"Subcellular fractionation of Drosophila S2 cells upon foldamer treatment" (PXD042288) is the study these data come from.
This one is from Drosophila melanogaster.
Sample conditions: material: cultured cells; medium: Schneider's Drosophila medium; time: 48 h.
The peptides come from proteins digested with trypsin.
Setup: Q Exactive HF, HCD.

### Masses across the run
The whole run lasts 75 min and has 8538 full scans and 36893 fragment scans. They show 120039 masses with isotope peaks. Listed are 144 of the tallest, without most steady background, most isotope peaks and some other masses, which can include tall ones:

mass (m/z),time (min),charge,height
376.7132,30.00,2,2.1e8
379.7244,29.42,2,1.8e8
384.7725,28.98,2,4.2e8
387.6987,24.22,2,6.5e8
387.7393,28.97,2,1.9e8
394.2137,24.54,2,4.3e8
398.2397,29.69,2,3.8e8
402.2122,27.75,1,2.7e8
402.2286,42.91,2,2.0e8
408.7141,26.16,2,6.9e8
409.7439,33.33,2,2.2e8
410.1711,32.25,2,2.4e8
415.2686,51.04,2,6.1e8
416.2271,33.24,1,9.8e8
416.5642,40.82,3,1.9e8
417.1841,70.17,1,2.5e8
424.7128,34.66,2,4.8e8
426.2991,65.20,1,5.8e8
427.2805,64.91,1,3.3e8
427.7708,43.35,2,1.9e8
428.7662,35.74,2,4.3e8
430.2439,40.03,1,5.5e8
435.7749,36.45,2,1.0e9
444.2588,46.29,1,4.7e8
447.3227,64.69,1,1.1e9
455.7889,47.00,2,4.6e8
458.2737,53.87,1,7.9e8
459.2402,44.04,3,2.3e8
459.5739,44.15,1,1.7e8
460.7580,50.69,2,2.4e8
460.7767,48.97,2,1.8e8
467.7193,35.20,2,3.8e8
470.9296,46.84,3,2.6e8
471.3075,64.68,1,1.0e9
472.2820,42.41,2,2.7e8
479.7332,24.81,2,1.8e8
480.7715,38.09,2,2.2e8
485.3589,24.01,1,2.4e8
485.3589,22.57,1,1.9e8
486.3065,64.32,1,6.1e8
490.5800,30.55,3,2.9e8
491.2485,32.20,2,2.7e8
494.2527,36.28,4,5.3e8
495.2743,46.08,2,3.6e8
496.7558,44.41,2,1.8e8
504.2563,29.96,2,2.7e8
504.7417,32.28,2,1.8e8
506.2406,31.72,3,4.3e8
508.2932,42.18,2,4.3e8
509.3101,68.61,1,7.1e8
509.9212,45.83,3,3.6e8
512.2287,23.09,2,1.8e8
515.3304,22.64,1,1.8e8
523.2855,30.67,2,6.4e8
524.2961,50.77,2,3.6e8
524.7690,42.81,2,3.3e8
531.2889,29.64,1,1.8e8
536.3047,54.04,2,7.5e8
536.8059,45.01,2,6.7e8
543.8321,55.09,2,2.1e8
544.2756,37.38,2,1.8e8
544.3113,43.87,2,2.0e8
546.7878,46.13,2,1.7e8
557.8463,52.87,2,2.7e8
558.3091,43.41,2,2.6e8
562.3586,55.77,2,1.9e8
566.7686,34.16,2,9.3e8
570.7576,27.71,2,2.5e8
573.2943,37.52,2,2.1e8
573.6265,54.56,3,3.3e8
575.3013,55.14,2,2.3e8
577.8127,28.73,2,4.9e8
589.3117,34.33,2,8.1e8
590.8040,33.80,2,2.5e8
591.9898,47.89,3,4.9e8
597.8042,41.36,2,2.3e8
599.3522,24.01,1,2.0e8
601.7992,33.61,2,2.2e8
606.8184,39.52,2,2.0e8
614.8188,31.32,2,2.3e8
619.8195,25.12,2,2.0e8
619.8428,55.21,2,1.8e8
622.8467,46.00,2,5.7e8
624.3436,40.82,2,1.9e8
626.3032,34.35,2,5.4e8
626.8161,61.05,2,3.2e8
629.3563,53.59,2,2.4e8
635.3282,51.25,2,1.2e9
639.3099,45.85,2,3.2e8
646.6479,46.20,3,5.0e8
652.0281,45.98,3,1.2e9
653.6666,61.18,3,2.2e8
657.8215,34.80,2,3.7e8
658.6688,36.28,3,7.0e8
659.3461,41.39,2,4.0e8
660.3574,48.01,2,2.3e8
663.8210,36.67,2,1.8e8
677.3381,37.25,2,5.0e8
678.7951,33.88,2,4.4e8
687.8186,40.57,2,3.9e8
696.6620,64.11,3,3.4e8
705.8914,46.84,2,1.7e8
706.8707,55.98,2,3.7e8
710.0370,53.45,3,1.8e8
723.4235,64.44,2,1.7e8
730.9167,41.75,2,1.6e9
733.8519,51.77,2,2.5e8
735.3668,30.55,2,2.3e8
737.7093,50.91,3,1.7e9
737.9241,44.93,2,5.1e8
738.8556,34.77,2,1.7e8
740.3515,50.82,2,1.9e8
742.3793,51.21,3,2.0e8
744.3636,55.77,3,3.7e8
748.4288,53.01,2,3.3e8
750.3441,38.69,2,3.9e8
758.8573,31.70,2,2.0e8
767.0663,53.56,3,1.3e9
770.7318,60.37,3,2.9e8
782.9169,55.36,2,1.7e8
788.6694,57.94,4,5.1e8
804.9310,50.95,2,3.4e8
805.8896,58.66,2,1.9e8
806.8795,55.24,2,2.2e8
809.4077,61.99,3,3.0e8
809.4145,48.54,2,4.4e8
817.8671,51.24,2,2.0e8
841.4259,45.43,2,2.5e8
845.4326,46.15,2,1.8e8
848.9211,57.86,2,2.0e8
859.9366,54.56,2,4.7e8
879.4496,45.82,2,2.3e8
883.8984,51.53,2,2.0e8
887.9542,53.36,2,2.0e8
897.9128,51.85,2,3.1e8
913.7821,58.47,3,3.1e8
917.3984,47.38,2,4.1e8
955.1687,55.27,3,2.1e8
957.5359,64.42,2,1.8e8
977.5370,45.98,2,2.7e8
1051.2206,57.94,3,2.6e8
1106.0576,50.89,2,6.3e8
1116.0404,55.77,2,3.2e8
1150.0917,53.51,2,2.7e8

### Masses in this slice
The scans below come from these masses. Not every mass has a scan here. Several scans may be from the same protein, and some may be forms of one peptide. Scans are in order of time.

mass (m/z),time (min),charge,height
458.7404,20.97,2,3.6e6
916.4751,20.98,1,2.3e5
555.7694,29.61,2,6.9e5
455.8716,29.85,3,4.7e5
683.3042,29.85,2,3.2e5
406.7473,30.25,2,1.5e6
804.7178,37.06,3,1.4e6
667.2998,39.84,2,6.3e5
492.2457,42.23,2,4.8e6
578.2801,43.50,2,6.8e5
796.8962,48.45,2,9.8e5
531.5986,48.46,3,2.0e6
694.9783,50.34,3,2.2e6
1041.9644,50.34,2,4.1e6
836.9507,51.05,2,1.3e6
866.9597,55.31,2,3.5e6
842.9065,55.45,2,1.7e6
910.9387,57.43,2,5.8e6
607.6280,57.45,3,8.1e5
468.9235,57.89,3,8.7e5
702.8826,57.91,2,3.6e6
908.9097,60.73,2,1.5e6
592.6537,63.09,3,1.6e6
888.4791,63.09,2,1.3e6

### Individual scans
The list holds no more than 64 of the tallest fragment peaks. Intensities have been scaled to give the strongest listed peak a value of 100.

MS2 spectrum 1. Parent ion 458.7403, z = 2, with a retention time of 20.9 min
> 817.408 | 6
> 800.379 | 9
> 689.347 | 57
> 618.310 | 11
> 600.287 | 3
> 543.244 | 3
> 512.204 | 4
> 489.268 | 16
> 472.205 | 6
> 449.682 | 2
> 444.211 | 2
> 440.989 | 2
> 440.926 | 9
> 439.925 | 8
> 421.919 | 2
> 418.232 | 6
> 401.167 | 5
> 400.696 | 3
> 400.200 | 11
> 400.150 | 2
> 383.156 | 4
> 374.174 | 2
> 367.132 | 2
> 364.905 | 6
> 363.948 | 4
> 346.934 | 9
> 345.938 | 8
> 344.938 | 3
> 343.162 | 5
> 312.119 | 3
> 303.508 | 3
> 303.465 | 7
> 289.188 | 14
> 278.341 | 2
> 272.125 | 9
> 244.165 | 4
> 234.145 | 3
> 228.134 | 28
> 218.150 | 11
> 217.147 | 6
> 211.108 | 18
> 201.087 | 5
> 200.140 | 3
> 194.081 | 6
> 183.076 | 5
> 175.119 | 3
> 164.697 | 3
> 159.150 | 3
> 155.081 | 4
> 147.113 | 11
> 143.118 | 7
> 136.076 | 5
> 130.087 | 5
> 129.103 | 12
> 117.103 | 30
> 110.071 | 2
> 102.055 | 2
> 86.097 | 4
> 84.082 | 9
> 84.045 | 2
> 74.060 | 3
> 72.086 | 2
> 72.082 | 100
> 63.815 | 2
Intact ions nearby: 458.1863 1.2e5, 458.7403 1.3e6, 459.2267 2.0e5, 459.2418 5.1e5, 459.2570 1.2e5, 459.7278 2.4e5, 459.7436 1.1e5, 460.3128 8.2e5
Assigned peaks: 72.082 imm V | 84.045 imm E-H2O | 84.082 imm K-NH3 | 102.055 imm E | 129.103 y1-H2O | 130.087 y1-NH3 | 147.113 y1 | 183.076 AE-H2O internal | 200.140 a2 | 201.087 AE internal | 211.108 b2-NH3 | 218.150 y2 | 228.134 b2 | 272.125 AEA internal | 289.188 y3 | 343.162 AEAA internal | 400.200 y8-H2O++ | 400.696 y8-NH3++ | 401.167 AEAE internal | 418.232 y4 | 489.268 y5 | 618.310 y6 | 689.347 y7 | 800.379 y8-NH3 | 817.408 y8
Peptide candidates:
  VQAEAEAAK - 99%

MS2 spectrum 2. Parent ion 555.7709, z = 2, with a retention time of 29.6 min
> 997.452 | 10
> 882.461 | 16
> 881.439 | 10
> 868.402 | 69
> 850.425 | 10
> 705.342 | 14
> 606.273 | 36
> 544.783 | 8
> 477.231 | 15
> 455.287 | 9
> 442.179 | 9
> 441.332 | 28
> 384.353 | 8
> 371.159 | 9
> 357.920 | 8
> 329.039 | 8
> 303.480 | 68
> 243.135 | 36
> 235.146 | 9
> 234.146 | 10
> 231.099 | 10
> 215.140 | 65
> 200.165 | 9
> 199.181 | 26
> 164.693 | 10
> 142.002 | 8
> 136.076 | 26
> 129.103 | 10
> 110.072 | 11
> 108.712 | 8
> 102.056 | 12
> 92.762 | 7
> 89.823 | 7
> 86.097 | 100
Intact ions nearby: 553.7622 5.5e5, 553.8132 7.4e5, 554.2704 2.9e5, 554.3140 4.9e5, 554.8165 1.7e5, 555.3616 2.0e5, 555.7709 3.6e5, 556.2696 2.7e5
Assigned peaks: 86.097 imm L/I | 102.056 imm E | 129.103 y1-H2O | 136.076 imm Y | 215.140 a2 | 234.146 y2 | 243.135 b2 | 477.231 y4 | 606.273 y5 | 705.342 y6 | 868.402 y7 | 997.452 y8
Peptide candidates:
  LEYVENESK - 99%

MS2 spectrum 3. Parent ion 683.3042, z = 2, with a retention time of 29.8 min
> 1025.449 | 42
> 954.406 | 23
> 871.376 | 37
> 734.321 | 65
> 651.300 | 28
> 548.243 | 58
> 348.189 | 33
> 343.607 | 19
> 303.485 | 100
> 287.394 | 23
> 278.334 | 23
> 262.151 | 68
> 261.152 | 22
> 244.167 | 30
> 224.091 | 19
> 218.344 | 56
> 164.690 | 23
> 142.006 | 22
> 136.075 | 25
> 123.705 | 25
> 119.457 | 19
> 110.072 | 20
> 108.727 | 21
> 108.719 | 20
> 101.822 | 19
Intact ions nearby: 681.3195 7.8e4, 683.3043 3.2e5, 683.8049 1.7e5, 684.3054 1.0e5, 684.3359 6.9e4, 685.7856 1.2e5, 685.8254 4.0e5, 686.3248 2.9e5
Assigned peaks: 110.072 imm H | 136.075 imm Y | 262.151 y2 | 348.189 b3 | 548.243 y5 | 651.300 precursor-CH4SO++ | 734.321 y6 | 871.376 y7 | 1025.449 y9-CH4SO
Peptide candidates:
  IYAM[Oxidation]HWGNDSR - 99%

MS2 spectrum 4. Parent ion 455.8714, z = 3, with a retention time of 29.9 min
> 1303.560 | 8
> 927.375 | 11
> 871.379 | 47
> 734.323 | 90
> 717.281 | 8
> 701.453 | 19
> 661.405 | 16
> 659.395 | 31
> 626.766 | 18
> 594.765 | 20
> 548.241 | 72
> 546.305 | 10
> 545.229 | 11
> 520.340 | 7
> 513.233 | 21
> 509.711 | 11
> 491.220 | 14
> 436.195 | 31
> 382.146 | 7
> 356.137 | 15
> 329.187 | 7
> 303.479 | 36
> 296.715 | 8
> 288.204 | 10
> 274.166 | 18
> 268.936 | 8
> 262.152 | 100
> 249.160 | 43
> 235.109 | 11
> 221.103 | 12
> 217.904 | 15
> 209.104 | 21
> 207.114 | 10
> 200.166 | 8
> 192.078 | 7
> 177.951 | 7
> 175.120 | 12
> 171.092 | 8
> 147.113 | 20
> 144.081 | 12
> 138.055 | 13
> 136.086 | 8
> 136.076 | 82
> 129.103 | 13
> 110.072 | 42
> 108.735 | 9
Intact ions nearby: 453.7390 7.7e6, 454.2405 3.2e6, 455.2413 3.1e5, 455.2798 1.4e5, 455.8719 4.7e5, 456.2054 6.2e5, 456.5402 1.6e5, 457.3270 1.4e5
The same neutral mass as scan 3, in a different charge state and at about the same time. The peaks in common include scan 3's y2, y5, y6 and y7.
Assigned peaks: 110.072 imm H | 136.076 imm Y | 175.120 y1 | 207.114 YA-CO internal | 235.109 YA internal | 249.160 a2 | 262.152 y2 | 356.137 AM[Oxidation]H internal | 382.146 YAM[Oxidation] internal | 436.195 y7++ | 491.220 y4 | 509.711 y8++ | 513.233 y9-CH4SO++ | 545.229 y9++ | 548.241 y5 | 594.765 y10-CH4SO++ | 626.766 y10++ | 734.323 y6 | 871.379 y7
Peptide candidates:
  IYAM[Oxidation]HWGNDSR - 99%

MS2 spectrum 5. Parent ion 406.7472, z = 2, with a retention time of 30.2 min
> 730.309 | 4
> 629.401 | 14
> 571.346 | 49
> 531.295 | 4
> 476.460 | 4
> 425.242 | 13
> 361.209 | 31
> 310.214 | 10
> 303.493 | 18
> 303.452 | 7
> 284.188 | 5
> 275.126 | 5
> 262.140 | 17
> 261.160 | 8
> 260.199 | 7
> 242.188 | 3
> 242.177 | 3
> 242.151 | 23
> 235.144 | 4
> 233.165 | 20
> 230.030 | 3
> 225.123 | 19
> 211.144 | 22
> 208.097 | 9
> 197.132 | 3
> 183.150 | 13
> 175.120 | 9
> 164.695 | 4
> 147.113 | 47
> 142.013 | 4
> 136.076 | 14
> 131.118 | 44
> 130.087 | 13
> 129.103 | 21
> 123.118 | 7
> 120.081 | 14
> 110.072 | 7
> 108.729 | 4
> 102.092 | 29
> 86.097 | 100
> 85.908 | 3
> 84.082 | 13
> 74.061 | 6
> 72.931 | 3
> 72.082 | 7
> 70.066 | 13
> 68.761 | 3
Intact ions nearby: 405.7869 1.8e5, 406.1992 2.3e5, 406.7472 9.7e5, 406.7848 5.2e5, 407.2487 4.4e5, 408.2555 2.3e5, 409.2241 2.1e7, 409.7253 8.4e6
Assigned peaks: 70.066 imm P | 72.082 imm V | 84.082 imm K-NH3 | 86.097 imm L/I | 129.103 y1-H2O | 130.087 y1-NH3 | 147.113 y1 | 183.150 PI-CO internal | 211.144 PI internal | 225.123 b2-NH3 | 242.151 b2 | 262.140 y2 | 310.214 PIV internal | 361.209 y3 | 425.242 PIVD internal | 571.346 y5
Peptide candidates:
  LQPIVDK - 90%

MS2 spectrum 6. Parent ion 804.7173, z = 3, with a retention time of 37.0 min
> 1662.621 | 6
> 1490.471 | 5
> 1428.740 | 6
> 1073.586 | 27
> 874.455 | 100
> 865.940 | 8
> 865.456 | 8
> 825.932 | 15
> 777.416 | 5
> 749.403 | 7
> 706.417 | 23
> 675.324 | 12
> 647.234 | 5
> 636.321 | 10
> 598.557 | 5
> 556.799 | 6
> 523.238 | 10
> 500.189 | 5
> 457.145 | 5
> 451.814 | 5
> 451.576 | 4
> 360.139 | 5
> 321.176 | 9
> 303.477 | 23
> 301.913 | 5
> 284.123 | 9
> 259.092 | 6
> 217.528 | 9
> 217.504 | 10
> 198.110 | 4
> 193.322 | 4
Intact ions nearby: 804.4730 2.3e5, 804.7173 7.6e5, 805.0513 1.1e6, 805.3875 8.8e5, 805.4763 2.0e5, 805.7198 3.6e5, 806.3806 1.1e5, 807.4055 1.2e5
Assigned peaks: 259.092 EE internal | 284.123 b3-H2O | 321.176 y3 | 360.139 TEE internal | 523.238 y5 | 636.321 y6 | 647.234 b6-H2O | 675.324 PPNQTH internal | 749.403 y7 | 825.932 y15++ | 865.456 y16-H2O++ | 865.940 y16-NH3++ | 874.455 y16++ | 1073.586 y10
Peptide candidates:
  ATEESM[Oxidation]PPNQTHPNLLISDSSK - 90%

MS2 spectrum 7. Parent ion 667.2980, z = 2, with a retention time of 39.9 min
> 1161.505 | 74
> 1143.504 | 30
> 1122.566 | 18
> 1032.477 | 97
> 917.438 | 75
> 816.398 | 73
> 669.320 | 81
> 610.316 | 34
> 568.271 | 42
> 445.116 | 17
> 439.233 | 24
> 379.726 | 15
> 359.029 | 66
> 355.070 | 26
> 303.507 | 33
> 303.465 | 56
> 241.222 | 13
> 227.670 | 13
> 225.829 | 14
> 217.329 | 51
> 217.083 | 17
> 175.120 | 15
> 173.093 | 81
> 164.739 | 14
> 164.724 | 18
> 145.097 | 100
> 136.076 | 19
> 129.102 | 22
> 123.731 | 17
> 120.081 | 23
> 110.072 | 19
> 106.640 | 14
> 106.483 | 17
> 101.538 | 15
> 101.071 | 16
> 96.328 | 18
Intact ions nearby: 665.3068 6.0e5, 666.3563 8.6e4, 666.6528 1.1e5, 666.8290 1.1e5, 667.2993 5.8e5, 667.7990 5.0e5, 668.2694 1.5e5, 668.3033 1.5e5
Assigned peaks: 120.081 imm F | 136.076 imm Y | 145.097 a2 | 173.093 b2 | 175.120 y1 | 217.083 DT internal | 439.233 y3 | 568.271 y4 | 669.320 y5 | 816.398 y6 | 917.438 y7 | 1032.477 y8 | 1143.504 y9-H2O | 1161.505 y9
Peptide candidates:
  TAEDTFTEYTR - 99%

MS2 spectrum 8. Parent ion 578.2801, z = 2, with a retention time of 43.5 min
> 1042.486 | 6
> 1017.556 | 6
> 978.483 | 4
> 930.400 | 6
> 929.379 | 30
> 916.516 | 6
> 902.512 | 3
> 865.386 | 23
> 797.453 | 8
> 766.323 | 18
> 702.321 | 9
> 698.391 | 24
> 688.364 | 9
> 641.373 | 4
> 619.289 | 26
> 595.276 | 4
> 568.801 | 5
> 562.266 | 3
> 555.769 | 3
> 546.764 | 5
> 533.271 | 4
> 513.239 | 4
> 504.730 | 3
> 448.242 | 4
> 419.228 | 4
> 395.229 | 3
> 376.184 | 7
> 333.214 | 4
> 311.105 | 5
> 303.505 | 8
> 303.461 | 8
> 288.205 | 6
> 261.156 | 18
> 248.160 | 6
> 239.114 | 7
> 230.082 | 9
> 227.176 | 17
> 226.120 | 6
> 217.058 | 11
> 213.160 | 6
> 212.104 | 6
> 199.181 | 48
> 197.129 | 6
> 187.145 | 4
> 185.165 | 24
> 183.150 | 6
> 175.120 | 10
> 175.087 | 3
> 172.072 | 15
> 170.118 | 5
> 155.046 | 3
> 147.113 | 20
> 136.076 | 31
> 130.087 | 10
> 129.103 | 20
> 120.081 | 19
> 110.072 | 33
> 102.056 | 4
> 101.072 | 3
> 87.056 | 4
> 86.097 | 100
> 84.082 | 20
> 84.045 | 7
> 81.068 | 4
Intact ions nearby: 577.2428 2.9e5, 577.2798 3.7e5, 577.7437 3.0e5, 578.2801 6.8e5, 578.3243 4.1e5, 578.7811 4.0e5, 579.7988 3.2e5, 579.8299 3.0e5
Assigned peaks: 84.082 imm K-NH3 | 86.097 imm L/I | 87.056 imm N | 129.103 y1-H2O | 130.087 y1-NH3 | 136.076 imm Y | 147.113 y1 | 199.181 a2 | 227.176 b2 | 261.156 y2 | 311.105 YM[Oxidation] internal | 376.184 y3 | 562.266 y4 | 619.289 y5 | 702.321 y6-CH4SO | 766.323 y6 | 865.386 y7-CH4SO | 929.379 y7 | 1042.486 y8
Peptide candidates:
  LLYM[Oxidation]GWDNK - 99%

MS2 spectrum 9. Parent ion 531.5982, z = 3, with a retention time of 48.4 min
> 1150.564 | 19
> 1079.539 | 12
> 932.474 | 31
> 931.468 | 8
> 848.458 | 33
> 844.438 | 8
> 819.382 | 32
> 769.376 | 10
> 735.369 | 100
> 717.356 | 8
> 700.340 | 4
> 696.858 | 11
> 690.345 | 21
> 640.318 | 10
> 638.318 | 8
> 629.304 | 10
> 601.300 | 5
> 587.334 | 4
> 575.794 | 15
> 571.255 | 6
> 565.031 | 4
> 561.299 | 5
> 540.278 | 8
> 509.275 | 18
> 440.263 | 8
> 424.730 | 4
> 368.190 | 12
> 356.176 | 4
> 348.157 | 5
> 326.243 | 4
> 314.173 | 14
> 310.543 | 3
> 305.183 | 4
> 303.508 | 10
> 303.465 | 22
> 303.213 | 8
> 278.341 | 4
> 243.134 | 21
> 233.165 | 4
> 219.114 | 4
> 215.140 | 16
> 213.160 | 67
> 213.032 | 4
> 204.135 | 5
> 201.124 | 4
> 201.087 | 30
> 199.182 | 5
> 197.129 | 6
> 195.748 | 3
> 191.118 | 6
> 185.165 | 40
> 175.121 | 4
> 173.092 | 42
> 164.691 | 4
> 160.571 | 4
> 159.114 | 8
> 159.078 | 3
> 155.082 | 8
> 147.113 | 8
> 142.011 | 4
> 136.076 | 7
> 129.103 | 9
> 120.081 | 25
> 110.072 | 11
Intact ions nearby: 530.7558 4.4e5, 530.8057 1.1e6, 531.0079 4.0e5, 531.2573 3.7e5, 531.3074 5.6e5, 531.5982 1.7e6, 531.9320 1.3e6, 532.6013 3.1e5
Assigned peaks: 120.081 imm F | 129.103 y1-H2O | 147.113 y1 | 173.092 a2 | 201.087 b2 | 303.213 y2 | 314.173 b3 | 348.157 EAF internal | 540.278 y8++ | 561.299 y4 | 575.794 y9++ | 640.318 y10++ | 690.345 y5 | 696.858 y11++ | 819.382 y6 | 932.474 y7 | 1079.539 y8 | 1150.564 y9
Peptide candidates:
  AELEAFLEEEERK - 99%
Another precursor seems to contribute: VLLPEFGGTK/2 at m/z 530.81, with 213.160 b2 | 305.183 y3 | 326.243 b3 | 509.275 y5 | 638.318 y6 | 735.369 y7 | 848.458 y8

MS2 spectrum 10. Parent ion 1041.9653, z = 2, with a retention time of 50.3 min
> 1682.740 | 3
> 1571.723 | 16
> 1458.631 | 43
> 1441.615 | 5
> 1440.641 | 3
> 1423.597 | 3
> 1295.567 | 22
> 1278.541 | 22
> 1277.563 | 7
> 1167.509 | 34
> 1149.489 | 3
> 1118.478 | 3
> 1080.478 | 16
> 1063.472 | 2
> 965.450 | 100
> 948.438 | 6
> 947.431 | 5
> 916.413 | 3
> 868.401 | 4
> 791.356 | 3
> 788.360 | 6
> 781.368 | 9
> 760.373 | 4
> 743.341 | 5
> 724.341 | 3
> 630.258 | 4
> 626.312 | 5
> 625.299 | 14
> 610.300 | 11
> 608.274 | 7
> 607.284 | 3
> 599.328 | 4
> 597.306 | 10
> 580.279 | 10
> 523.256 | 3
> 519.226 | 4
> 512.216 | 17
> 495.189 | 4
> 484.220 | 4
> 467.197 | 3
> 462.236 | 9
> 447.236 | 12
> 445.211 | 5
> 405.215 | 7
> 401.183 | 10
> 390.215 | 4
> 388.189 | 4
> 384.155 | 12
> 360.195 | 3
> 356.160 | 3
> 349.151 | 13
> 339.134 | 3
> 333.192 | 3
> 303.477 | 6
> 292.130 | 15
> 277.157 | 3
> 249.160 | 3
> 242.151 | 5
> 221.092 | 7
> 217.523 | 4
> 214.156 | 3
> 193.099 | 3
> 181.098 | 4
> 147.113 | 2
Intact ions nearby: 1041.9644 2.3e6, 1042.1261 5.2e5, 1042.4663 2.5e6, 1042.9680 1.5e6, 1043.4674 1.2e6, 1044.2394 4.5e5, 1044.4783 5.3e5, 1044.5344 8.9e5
Assigned peaks: 147.113 y1 | 193.099 a2 | 214.156 QL-CO internal | 221.092 b2 | 242.151 QL internal | 249.160 LY-CO internal | 277.157 LY internal | 292.130 YQ internal | 333.192 y2 | 349.151 GYQ internal | 356.160 a3 | 384.155 b3 | 390.215 y3 | 405.215 YQL internal | 447.236 y4 | 462.236 GYQL internal | 484.220 a4 | 495.189 b4-NH3 | 512.216 b4 | 597.306 a5 | 607.284 b5-H2O | 608.274 b5-NH3 | 610.300 y5 | 625.299 b5 | 724.341 y6 | 760.373 a6 | 781.368 y7 | 788.360 b6 | 868.401 y8 | 916.413 b7 | 947.431 y9-H2O | 948.438 y9-H2O isotope | 965.450 y9 | 1080.478 y10 | 1118.478 b9 | 1149.489 y11-H2O | 1167.509 y11 | 1277.563 y12-H2O | 1278.541 y12-NH3 | 1295.567 y12 | 1441.615 y13-NH3 | 1458.631 y13 | 1571.723 y14 | 1682.740 y15-NH3
Peptide candidates:
  YGYQLYQSDPSGNYGGWK - 99%

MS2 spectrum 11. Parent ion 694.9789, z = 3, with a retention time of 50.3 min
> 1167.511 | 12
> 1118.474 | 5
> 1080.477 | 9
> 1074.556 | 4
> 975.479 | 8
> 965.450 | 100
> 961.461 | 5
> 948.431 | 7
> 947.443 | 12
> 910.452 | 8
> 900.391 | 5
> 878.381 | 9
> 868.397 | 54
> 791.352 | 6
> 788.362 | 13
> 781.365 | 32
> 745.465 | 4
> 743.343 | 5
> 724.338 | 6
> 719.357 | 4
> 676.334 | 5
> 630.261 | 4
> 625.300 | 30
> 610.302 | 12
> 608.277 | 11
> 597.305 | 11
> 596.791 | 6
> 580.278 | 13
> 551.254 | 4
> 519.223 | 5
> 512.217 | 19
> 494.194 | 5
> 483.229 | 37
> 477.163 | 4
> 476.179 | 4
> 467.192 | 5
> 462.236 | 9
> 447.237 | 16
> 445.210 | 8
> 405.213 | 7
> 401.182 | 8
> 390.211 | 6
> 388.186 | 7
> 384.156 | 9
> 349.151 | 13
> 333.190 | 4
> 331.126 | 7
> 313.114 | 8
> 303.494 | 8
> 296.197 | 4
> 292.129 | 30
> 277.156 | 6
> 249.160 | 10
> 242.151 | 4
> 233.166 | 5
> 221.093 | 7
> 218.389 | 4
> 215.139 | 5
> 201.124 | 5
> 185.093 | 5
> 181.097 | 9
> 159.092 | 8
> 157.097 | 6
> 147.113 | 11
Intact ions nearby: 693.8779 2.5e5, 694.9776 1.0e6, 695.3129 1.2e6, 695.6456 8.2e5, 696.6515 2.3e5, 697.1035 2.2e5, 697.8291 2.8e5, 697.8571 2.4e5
The same neutral mass as scan 10, at another charge and at about the same time. Recurring here: that scan's y4, y5, y6, y7, y8, y9, y10 and y11.
Assigned peaks: 147.113 y1 | 157.097 PS-CO internal | 159.092 imm W | 185.093 PS internal | 221.093 b2 | 242.151 QL internal | 249.160 LY-CO internal | 277.156 LY internal | 292.129 YQ internal | 313.114 QSD-H2O internal | 331.126 QSD internal | 333.190 y2 | 349.151 GYQ internal | 384.156 b3 | 390.211 y3 | 405.213 YQL internal | 447.237 y4 | 462.236 GYQL internal | 483.229 y9++ | 512.217 b4 | 519.223 PSGNY internal | 597.305 a5 | 608.277 b5-NH3 | 610.302 y5 | 625.300 b5 | 724.338 y6 | 781.365 y7 | 788.362 b6 | 868.397 y8 | 947.443 y9-H2O | 948.431 y9-NH3 | 965.450 y9 | 1080.477 y10 | 1118.474 b9 | 1167.511 y11
Peptide candidates:
  YGYQLYQSDPSGNYGGWK - 99%

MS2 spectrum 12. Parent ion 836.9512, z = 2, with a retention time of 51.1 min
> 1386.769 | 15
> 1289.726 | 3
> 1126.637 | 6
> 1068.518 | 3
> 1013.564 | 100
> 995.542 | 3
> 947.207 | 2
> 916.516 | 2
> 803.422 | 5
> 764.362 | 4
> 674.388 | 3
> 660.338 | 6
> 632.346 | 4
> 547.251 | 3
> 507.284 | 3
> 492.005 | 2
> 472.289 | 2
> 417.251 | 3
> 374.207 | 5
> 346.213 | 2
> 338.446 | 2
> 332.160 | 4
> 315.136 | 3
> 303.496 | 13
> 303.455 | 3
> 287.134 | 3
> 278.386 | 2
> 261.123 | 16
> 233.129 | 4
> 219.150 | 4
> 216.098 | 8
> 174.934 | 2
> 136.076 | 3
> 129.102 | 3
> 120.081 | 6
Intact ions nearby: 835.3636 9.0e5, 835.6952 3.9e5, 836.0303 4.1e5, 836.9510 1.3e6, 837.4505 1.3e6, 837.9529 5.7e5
Assigned peaks: 136.076 imm Y | 216.098 b2 | 233.129 PY-CO internal | 261.123 PY internal | 287.134 b3 | 332.160 APY internal | 374.207 PYI internal | 472.289 y4 | 507.284 y9++ | 547.251 b5 | 660.338 b6 | 674.388 y6 | 803.422 y7 | 916.516 y8 | 995.542 y9-H2O | 1013.564 y9 | 1126.637 y10 | 1289.726 y11 | 1386.769 y12
Peptide candidates:
  TNAPYIPIETTPISR - 99%

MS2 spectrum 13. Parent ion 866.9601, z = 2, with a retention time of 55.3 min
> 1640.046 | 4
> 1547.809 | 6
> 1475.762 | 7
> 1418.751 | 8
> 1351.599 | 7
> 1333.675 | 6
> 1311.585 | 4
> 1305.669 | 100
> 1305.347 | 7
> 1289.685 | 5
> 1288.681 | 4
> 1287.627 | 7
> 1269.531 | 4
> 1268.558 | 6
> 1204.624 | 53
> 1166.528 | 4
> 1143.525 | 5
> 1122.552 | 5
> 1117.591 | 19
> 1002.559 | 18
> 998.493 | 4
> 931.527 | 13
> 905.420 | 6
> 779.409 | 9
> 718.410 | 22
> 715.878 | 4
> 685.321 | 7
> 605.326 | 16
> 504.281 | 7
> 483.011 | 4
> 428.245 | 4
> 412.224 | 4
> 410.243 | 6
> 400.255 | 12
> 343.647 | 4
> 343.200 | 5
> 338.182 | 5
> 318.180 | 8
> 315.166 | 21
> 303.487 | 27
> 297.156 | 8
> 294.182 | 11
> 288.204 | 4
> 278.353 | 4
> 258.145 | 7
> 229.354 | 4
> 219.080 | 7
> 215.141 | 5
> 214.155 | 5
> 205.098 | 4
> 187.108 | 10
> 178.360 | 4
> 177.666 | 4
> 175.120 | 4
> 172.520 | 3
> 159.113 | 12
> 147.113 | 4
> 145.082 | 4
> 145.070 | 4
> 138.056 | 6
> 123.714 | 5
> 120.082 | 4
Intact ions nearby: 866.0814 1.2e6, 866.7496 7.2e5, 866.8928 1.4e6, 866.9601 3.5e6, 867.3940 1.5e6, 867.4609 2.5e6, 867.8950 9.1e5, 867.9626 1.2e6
Assigned peaks: 159.113 a2 | 175.120 y1 | 187.108 b2 | 215.141 IT internal | 258.145 b3 | 288.204 y2 | 297.156 b4-H2O | 315.166 b4 | 343.200 AGIT internal | 400.255 a5 | 410.243 b5-H2O | 428.245 b5 | 504.281 y4 | 605.326 y5 | 718.410 y6 | 931.527 y8 | 998.493 b11-NH3 | 1002.559 y9 | 1117.591 y10 | 1204.624 y11 | 1305.669 y12 | 1418.751 y13 | 1475.762 y14
Peptide candidates:
  SVAGITSDANVLTSELR - 99%

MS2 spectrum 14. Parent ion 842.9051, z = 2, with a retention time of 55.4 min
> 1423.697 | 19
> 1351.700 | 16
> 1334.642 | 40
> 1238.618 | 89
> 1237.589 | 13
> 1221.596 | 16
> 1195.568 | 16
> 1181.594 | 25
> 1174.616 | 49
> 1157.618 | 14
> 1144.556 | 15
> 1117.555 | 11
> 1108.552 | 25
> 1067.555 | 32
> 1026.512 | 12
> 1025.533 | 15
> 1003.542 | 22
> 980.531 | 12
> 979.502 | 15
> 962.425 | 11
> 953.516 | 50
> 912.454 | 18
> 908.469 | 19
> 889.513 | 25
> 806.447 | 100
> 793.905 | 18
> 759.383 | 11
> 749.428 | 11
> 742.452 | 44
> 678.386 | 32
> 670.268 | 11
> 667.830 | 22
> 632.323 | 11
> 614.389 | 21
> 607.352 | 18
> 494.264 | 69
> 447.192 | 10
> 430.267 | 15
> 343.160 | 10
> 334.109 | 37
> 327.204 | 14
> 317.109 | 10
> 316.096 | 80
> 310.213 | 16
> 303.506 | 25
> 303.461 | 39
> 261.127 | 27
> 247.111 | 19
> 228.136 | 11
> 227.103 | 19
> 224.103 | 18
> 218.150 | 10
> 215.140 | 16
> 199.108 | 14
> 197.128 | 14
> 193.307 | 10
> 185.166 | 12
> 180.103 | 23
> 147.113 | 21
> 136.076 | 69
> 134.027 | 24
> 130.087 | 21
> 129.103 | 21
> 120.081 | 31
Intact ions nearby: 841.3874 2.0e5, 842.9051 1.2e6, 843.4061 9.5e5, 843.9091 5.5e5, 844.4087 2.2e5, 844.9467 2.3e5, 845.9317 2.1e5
Assigned peaks: 120.081 imm F | 129.103 y1-H2O | 130.087 y1-NH3 | 147.113 y1 | 261.127 M[+15.9949]L internal | 316.096 b3-H2O | 334.109 b3 | 430.267 y4-CH4SO | 447.192 b4 | 494.264 y4 | 607.352 y5 | 614.389 y6-CH4SO | 667.830 y13-NH3++ | 678.386 y6 | 742.452 y8-CH4SO | 749.428 y7 | 806.447 y8 | 889.513 y9-CH4SO | 953.516 y9 | 1067.555 y10 | 1174.616 y12-CH4SO | 1181.594 y11 | 1221.596 y12-NH3 | 1238.618 y12 | 1351.700 y13
Peptide candidates:
  ATC[+58.0055]IGNNFGAAISM[+15.9949]LK - 90%
Another precursor seems to contribute: DAYPEEAYIADLDAK/2 at m/z 842.39, with 218.150 y2 | 632.323 y6 | 908.469 y8 | 1108.552 y10 | 1237.589 y11 | 1334.642 y12

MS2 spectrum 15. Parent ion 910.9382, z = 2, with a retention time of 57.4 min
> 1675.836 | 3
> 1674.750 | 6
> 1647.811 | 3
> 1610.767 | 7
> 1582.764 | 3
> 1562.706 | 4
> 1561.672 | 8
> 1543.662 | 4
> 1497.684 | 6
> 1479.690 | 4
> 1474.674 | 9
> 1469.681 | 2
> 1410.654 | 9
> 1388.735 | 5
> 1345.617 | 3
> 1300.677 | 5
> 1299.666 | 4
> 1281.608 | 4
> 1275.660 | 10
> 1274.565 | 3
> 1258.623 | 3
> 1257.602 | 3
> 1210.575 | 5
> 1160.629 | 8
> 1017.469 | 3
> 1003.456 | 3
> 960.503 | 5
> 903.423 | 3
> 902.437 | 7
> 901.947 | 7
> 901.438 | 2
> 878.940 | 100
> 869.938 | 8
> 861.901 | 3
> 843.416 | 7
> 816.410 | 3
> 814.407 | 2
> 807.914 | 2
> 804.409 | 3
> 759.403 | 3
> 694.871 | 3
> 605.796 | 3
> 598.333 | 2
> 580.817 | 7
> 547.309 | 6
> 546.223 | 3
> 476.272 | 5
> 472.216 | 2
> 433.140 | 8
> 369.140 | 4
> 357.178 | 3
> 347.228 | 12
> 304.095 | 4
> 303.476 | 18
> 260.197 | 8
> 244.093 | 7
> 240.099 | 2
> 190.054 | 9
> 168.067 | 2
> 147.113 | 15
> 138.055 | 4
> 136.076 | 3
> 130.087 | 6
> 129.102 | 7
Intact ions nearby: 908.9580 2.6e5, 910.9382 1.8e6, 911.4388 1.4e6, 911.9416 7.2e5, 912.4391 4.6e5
Assigned peaks: 129.102 y1-H2O | 130.087 y1-NH3 | 147.113 y1 | 190.054 b1 | 240.099 b2-CH4SO | 244.093 NE internal | 260.197 y2 | 304.095 b2 | 347.228 y3 | 357.178 NEL internal | 369.140 b3-CH4SO | 433.140 b3 | 476.272 y4 | 546.223 b4 | 547.309 y5 | 580.817 y10++ | 694.871 y12++ | 759.403 y13++ | 804.409 y7 | 807.914 y14-NH3++ | 816.410 y14++ | 878.940 precursor-CH4SO++ | 902.437 precursor-NH3++ | 960.503 y8 | 1017.469 b8 | 1160.629 y10 | 1210.575 b10-CH4SO | 1258.623 y11-NH3 | 1274.565 b10 | 1275.660 y11 | 1281.608 b11-CH4SO | 1345.617 b11 | 1388.735 y12 | 1410.654 b12-CH4SO | 1497.684 b13-CH4SO | 1543.662 b13-H2O | 1561.672 b13 | 1610.767 b14-CH4SO | 1674.750 b14
Peptide candidates:
  [Acetyl]-M[Oxidation]NELDSLRQEAESLK - 99%

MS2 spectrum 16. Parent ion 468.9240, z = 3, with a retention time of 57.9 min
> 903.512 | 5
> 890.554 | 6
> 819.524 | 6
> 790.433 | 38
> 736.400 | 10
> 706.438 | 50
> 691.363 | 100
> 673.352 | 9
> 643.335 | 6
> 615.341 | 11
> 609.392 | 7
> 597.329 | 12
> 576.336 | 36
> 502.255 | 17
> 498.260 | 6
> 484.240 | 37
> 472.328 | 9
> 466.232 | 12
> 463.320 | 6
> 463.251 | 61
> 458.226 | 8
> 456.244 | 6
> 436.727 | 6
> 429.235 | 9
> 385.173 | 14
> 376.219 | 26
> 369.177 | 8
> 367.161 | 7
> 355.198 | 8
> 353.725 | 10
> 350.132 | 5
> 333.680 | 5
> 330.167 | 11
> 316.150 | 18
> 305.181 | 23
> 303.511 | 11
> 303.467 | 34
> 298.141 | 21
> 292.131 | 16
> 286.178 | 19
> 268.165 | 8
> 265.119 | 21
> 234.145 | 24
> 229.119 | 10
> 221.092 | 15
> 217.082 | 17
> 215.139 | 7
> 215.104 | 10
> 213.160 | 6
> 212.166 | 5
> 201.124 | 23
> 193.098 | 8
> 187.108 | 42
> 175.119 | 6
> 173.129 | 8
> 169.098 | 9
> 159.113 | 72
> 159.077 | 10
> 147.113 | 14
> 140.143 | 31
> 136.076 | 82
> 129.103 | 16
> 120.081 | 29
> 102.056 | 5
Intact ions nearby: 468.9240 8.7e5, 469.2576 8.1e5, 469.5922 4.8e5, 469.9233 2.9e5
Assigned peaks: 102.056 imm E | 129.103 y1-H2O | 147.113 y1 | 159.077 SA internal | 159.113 a2 | 169.098 b2-H2O | 173.129 LS-CO internal | 187.108 b2 | 201.124 LS internal | 213.160 IV internal | 215.104 VD internal | 217.082 SE internal | 229.119 DL internal | 234.145 y2 | 268.165 b3-H2O | 286.178 b3 | 298.141 VSE-H2O internal | 305.181 y3 | 316.150 VSE internal | 330.167 SEI internal | 355.198 b4-H2O | 376.219 y4 | 429.235 VSEI internal | 463.251 y5 | 484.240 b5-H2O | 502.255 b5 | 576.336 y6 | 597.329 b6-H2O | 615.341 b6 | 673.352 y7-H2O | 691.363 y7 | 790.433 y8 | 903.512 y9
Peptide candidates:
  SVVSEIVDLSAASK - 99%

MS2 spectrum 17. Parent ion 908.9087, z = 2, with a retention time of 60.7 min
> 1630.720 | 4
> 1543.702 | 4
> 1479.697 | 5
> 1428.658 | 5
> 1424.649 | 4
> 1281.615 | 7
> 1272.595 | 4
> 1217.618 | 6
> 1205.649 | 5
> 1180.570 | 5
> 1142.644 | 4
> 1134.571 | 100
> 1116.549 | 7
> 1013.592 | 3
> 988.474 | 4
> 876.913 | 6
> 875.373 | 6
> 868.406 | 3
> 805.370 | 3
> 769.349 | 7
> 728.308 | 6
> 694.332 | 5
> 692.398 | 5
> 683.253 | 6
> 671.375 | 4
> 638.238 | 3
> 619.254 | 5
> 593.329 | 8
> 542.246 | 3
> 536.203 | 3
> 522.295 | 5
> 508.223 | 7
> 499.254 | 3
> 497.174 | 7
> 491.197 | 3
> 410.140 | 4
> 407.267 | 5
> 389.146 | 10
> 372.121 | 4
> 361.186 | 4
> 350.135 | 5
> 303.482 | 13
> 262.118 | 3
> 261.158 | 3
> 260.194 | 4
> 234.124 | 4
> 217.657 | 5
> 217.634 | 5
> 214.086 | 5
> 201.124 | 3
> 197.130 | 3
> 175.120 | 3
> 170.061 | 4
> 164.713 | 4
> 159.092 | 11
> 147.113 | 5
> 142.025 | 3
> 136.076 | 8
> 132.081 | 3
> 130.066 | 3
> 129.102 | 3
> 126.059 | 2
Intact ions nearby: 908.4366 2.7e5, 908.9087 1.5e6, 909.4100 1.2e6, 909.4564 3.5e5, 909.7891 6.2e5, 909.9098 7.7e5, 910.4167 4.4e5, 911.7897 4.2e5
Assigned peaks: 129.102 y1-H2O | 147.113 y1 | 159.092 imm W | 260.194 y2 | 261.158 FI internal | 350.135 SDF internal | 389.146 b3 | 407.267 y3 | 410.140 DFM[Oxidation] internal | 497.174 SDFM[Oxidation] internal | 522.295 y4 | 542.246 PESEV internal | 593.329 y5 | 619.254 b5-CH4SO | 683.253 b5 | 692.398 y6 | 876.913 precursor-CH4SO++ | 1116.549 y10-H2O | 1134.571 y10 | 1281.615 y11 | 1428.658 y12 | 1479.697 y13-CH4SO | 1543.702 y13 | 1630.720 y14
Peptide candidates:
  WSDFM[Oxidation]PESEVADFIK - 99%

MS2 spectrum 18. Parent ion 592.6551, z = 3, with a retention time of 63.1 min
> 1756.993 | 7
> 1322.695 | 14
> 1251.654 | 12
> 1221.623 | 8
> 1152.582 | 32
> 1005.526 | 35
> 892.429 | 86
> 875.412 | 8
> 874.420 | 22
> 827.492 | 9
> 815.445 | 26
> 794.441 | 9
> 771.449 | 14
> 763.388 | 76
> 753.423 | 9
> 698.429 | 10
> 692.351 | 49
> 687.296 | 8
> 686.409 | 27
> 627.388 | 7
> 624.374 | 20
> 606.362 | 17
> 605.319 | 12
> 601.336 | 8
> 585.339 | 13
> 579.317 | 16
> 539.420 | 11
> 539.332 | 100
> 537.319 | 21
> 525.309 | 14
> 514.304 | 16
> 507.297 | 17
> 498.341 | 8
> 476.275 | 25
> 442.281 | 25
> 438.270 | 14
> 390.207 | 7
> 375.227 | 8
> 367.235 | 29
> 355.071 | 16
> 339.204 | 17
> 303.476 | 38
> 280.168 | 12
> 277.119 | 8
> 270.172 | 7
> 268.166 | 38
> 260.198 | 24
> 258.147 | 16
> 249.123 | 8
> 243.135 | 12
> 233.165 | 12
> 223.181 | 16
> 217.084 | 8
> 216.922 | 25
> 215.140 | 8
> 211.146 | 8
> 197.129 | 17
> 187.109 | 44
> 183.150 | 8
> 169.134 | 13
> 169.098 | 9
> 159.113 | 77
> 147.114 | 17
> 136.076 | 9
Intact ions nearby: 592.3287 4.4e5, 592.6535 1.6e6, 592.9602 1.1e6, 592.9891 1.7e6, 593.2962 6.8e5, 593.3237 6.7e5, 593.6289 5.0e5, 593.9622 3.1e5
Assigned peaks: 147.114 y1 | 159.113 a2 | 169.098 b2-H2O | 169.134 PV-CO internal | 187.109 b2 | 197.129 PV internal | 215.140 IE-CO internal | 217.084 SE internal | 243.135 IE internal | 258.147 b3 | 260.198 y2 | 268.166 VAP internal | 339.204 APVA internal | 367.235 VAPV internal | 375.227 y3 | 390.207 FIE internal | 476.275 y4 | 507.297 b6-H2O | 514.304 PVAVF internal | 525.309 b6 | 605.319 y5 | 606.362 b7-H2O | 624.374 b7 | 627.388 PVAVFI internal | 692.351 y6 | 763.388 y7 | 771.449 b8 | 874.420 y8-H2O | 875.412 y8-NH3 | 892.429 y8 | 1005.526 y9 | 1152.582 y10 | 1251.654 y11 | 1322.695 y12
Peptide candidates:
  SVAPVAVFIEASETDLK - 99%

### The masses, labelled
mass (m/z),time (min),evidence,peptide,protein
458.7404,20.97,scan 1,VQAEAEAAK,Prosalpha3
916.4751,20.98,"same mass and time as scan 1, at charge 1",VQAEAEAAK,Prosalpha3
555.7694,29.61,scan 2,LEYVENESK,eIF4G1
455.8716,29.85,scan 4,IYAM[Oxidation]HWGNDSR,Gbeta13F
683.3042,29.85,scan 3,IYAM[Oxidation]HWGNDSR,Gbeta13F
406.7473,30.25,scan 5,LQPIVDK,eIF4G1
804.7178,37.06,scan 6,ATEESM[Oxidation]PPNQTHPNLLISDSSK,eIF4G1
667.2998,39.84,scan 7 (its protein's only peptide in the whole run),TAEDTFTEYTR,CG9853 (rests on one peptide)
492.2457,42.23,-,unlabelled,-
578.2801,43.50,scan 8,LLYM[Oxidation]GWDNK,Prosalpha3
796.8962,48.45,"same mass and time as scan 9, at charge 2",AELEAFLEEEERK,eIF4G1
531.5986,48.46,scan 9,AELEAFLEEEERK,eIF4G1
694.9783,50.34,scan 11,YGYQLYQSDPSGNYGGWK,Prosalpha3
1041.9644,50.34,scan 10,YGYQLYQSDPSGNYGGWK,Prosalpha3
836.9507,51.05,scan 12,TNAPYIPIETTPISR,eIF4G1
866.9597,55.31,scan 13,SVAGITSDANVLTSELR,Prosalpha3
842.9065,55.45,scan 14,ATC[+58.0055]IGNNFGAAISM[+15.9949]LK,Prosalpha3
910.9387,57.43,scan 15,[Acetyl]-M[Oxidation]NELDSLRQEAESLK,Gbeta13F
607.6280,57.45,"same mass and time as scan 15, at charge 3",[Acetyl]-M[Oxidation]NELDSLRQEAESLK,Gbeta13F
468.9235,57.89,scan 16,SVVSEIVDLSAASK,eIF4G1
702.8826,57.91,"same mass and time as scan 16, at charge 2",SVVSEIVDLSAASK,eIF4G1
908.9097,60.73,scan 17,WSDFM[Oxidation]PESEVADFIK,eIF4G1
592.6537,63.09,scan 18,SVAPVAVFIEASETDLK,eIF4G1
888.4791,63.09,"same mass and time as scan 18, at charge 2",SVAPVAVFIEASETDLK,eIF4G1

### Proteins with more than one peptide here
- Scans 1, 8, 10, 11, 13 and 14: 5 peptides of Proteasome subunit alpha type-4 (Prosalpha3, P18053). These scans cover residues 75-91, 134-176 and 246-254 of its 264 residues.
- Scans 2, 5, 6, 9, 12, 16, 17 and 18: 8 peptides of Eukaryotic translation initiation factor 4G1, isoform B (eIF4G1, A8DZ29). These scans cover residues 549-563, 626-647, 1112-1118, 1129-1141, 1544-1560, 1564-1577, 1726-1740 and 1744-1752 of its 1919 residues.
- Scans 3, 4 and 15: 2 peptides of Guanine nucleotide-binding protein subunit beta-1 (Gbeta13F, P26308). These scans cover residues 1-15 and 58-68 of its 340 residues.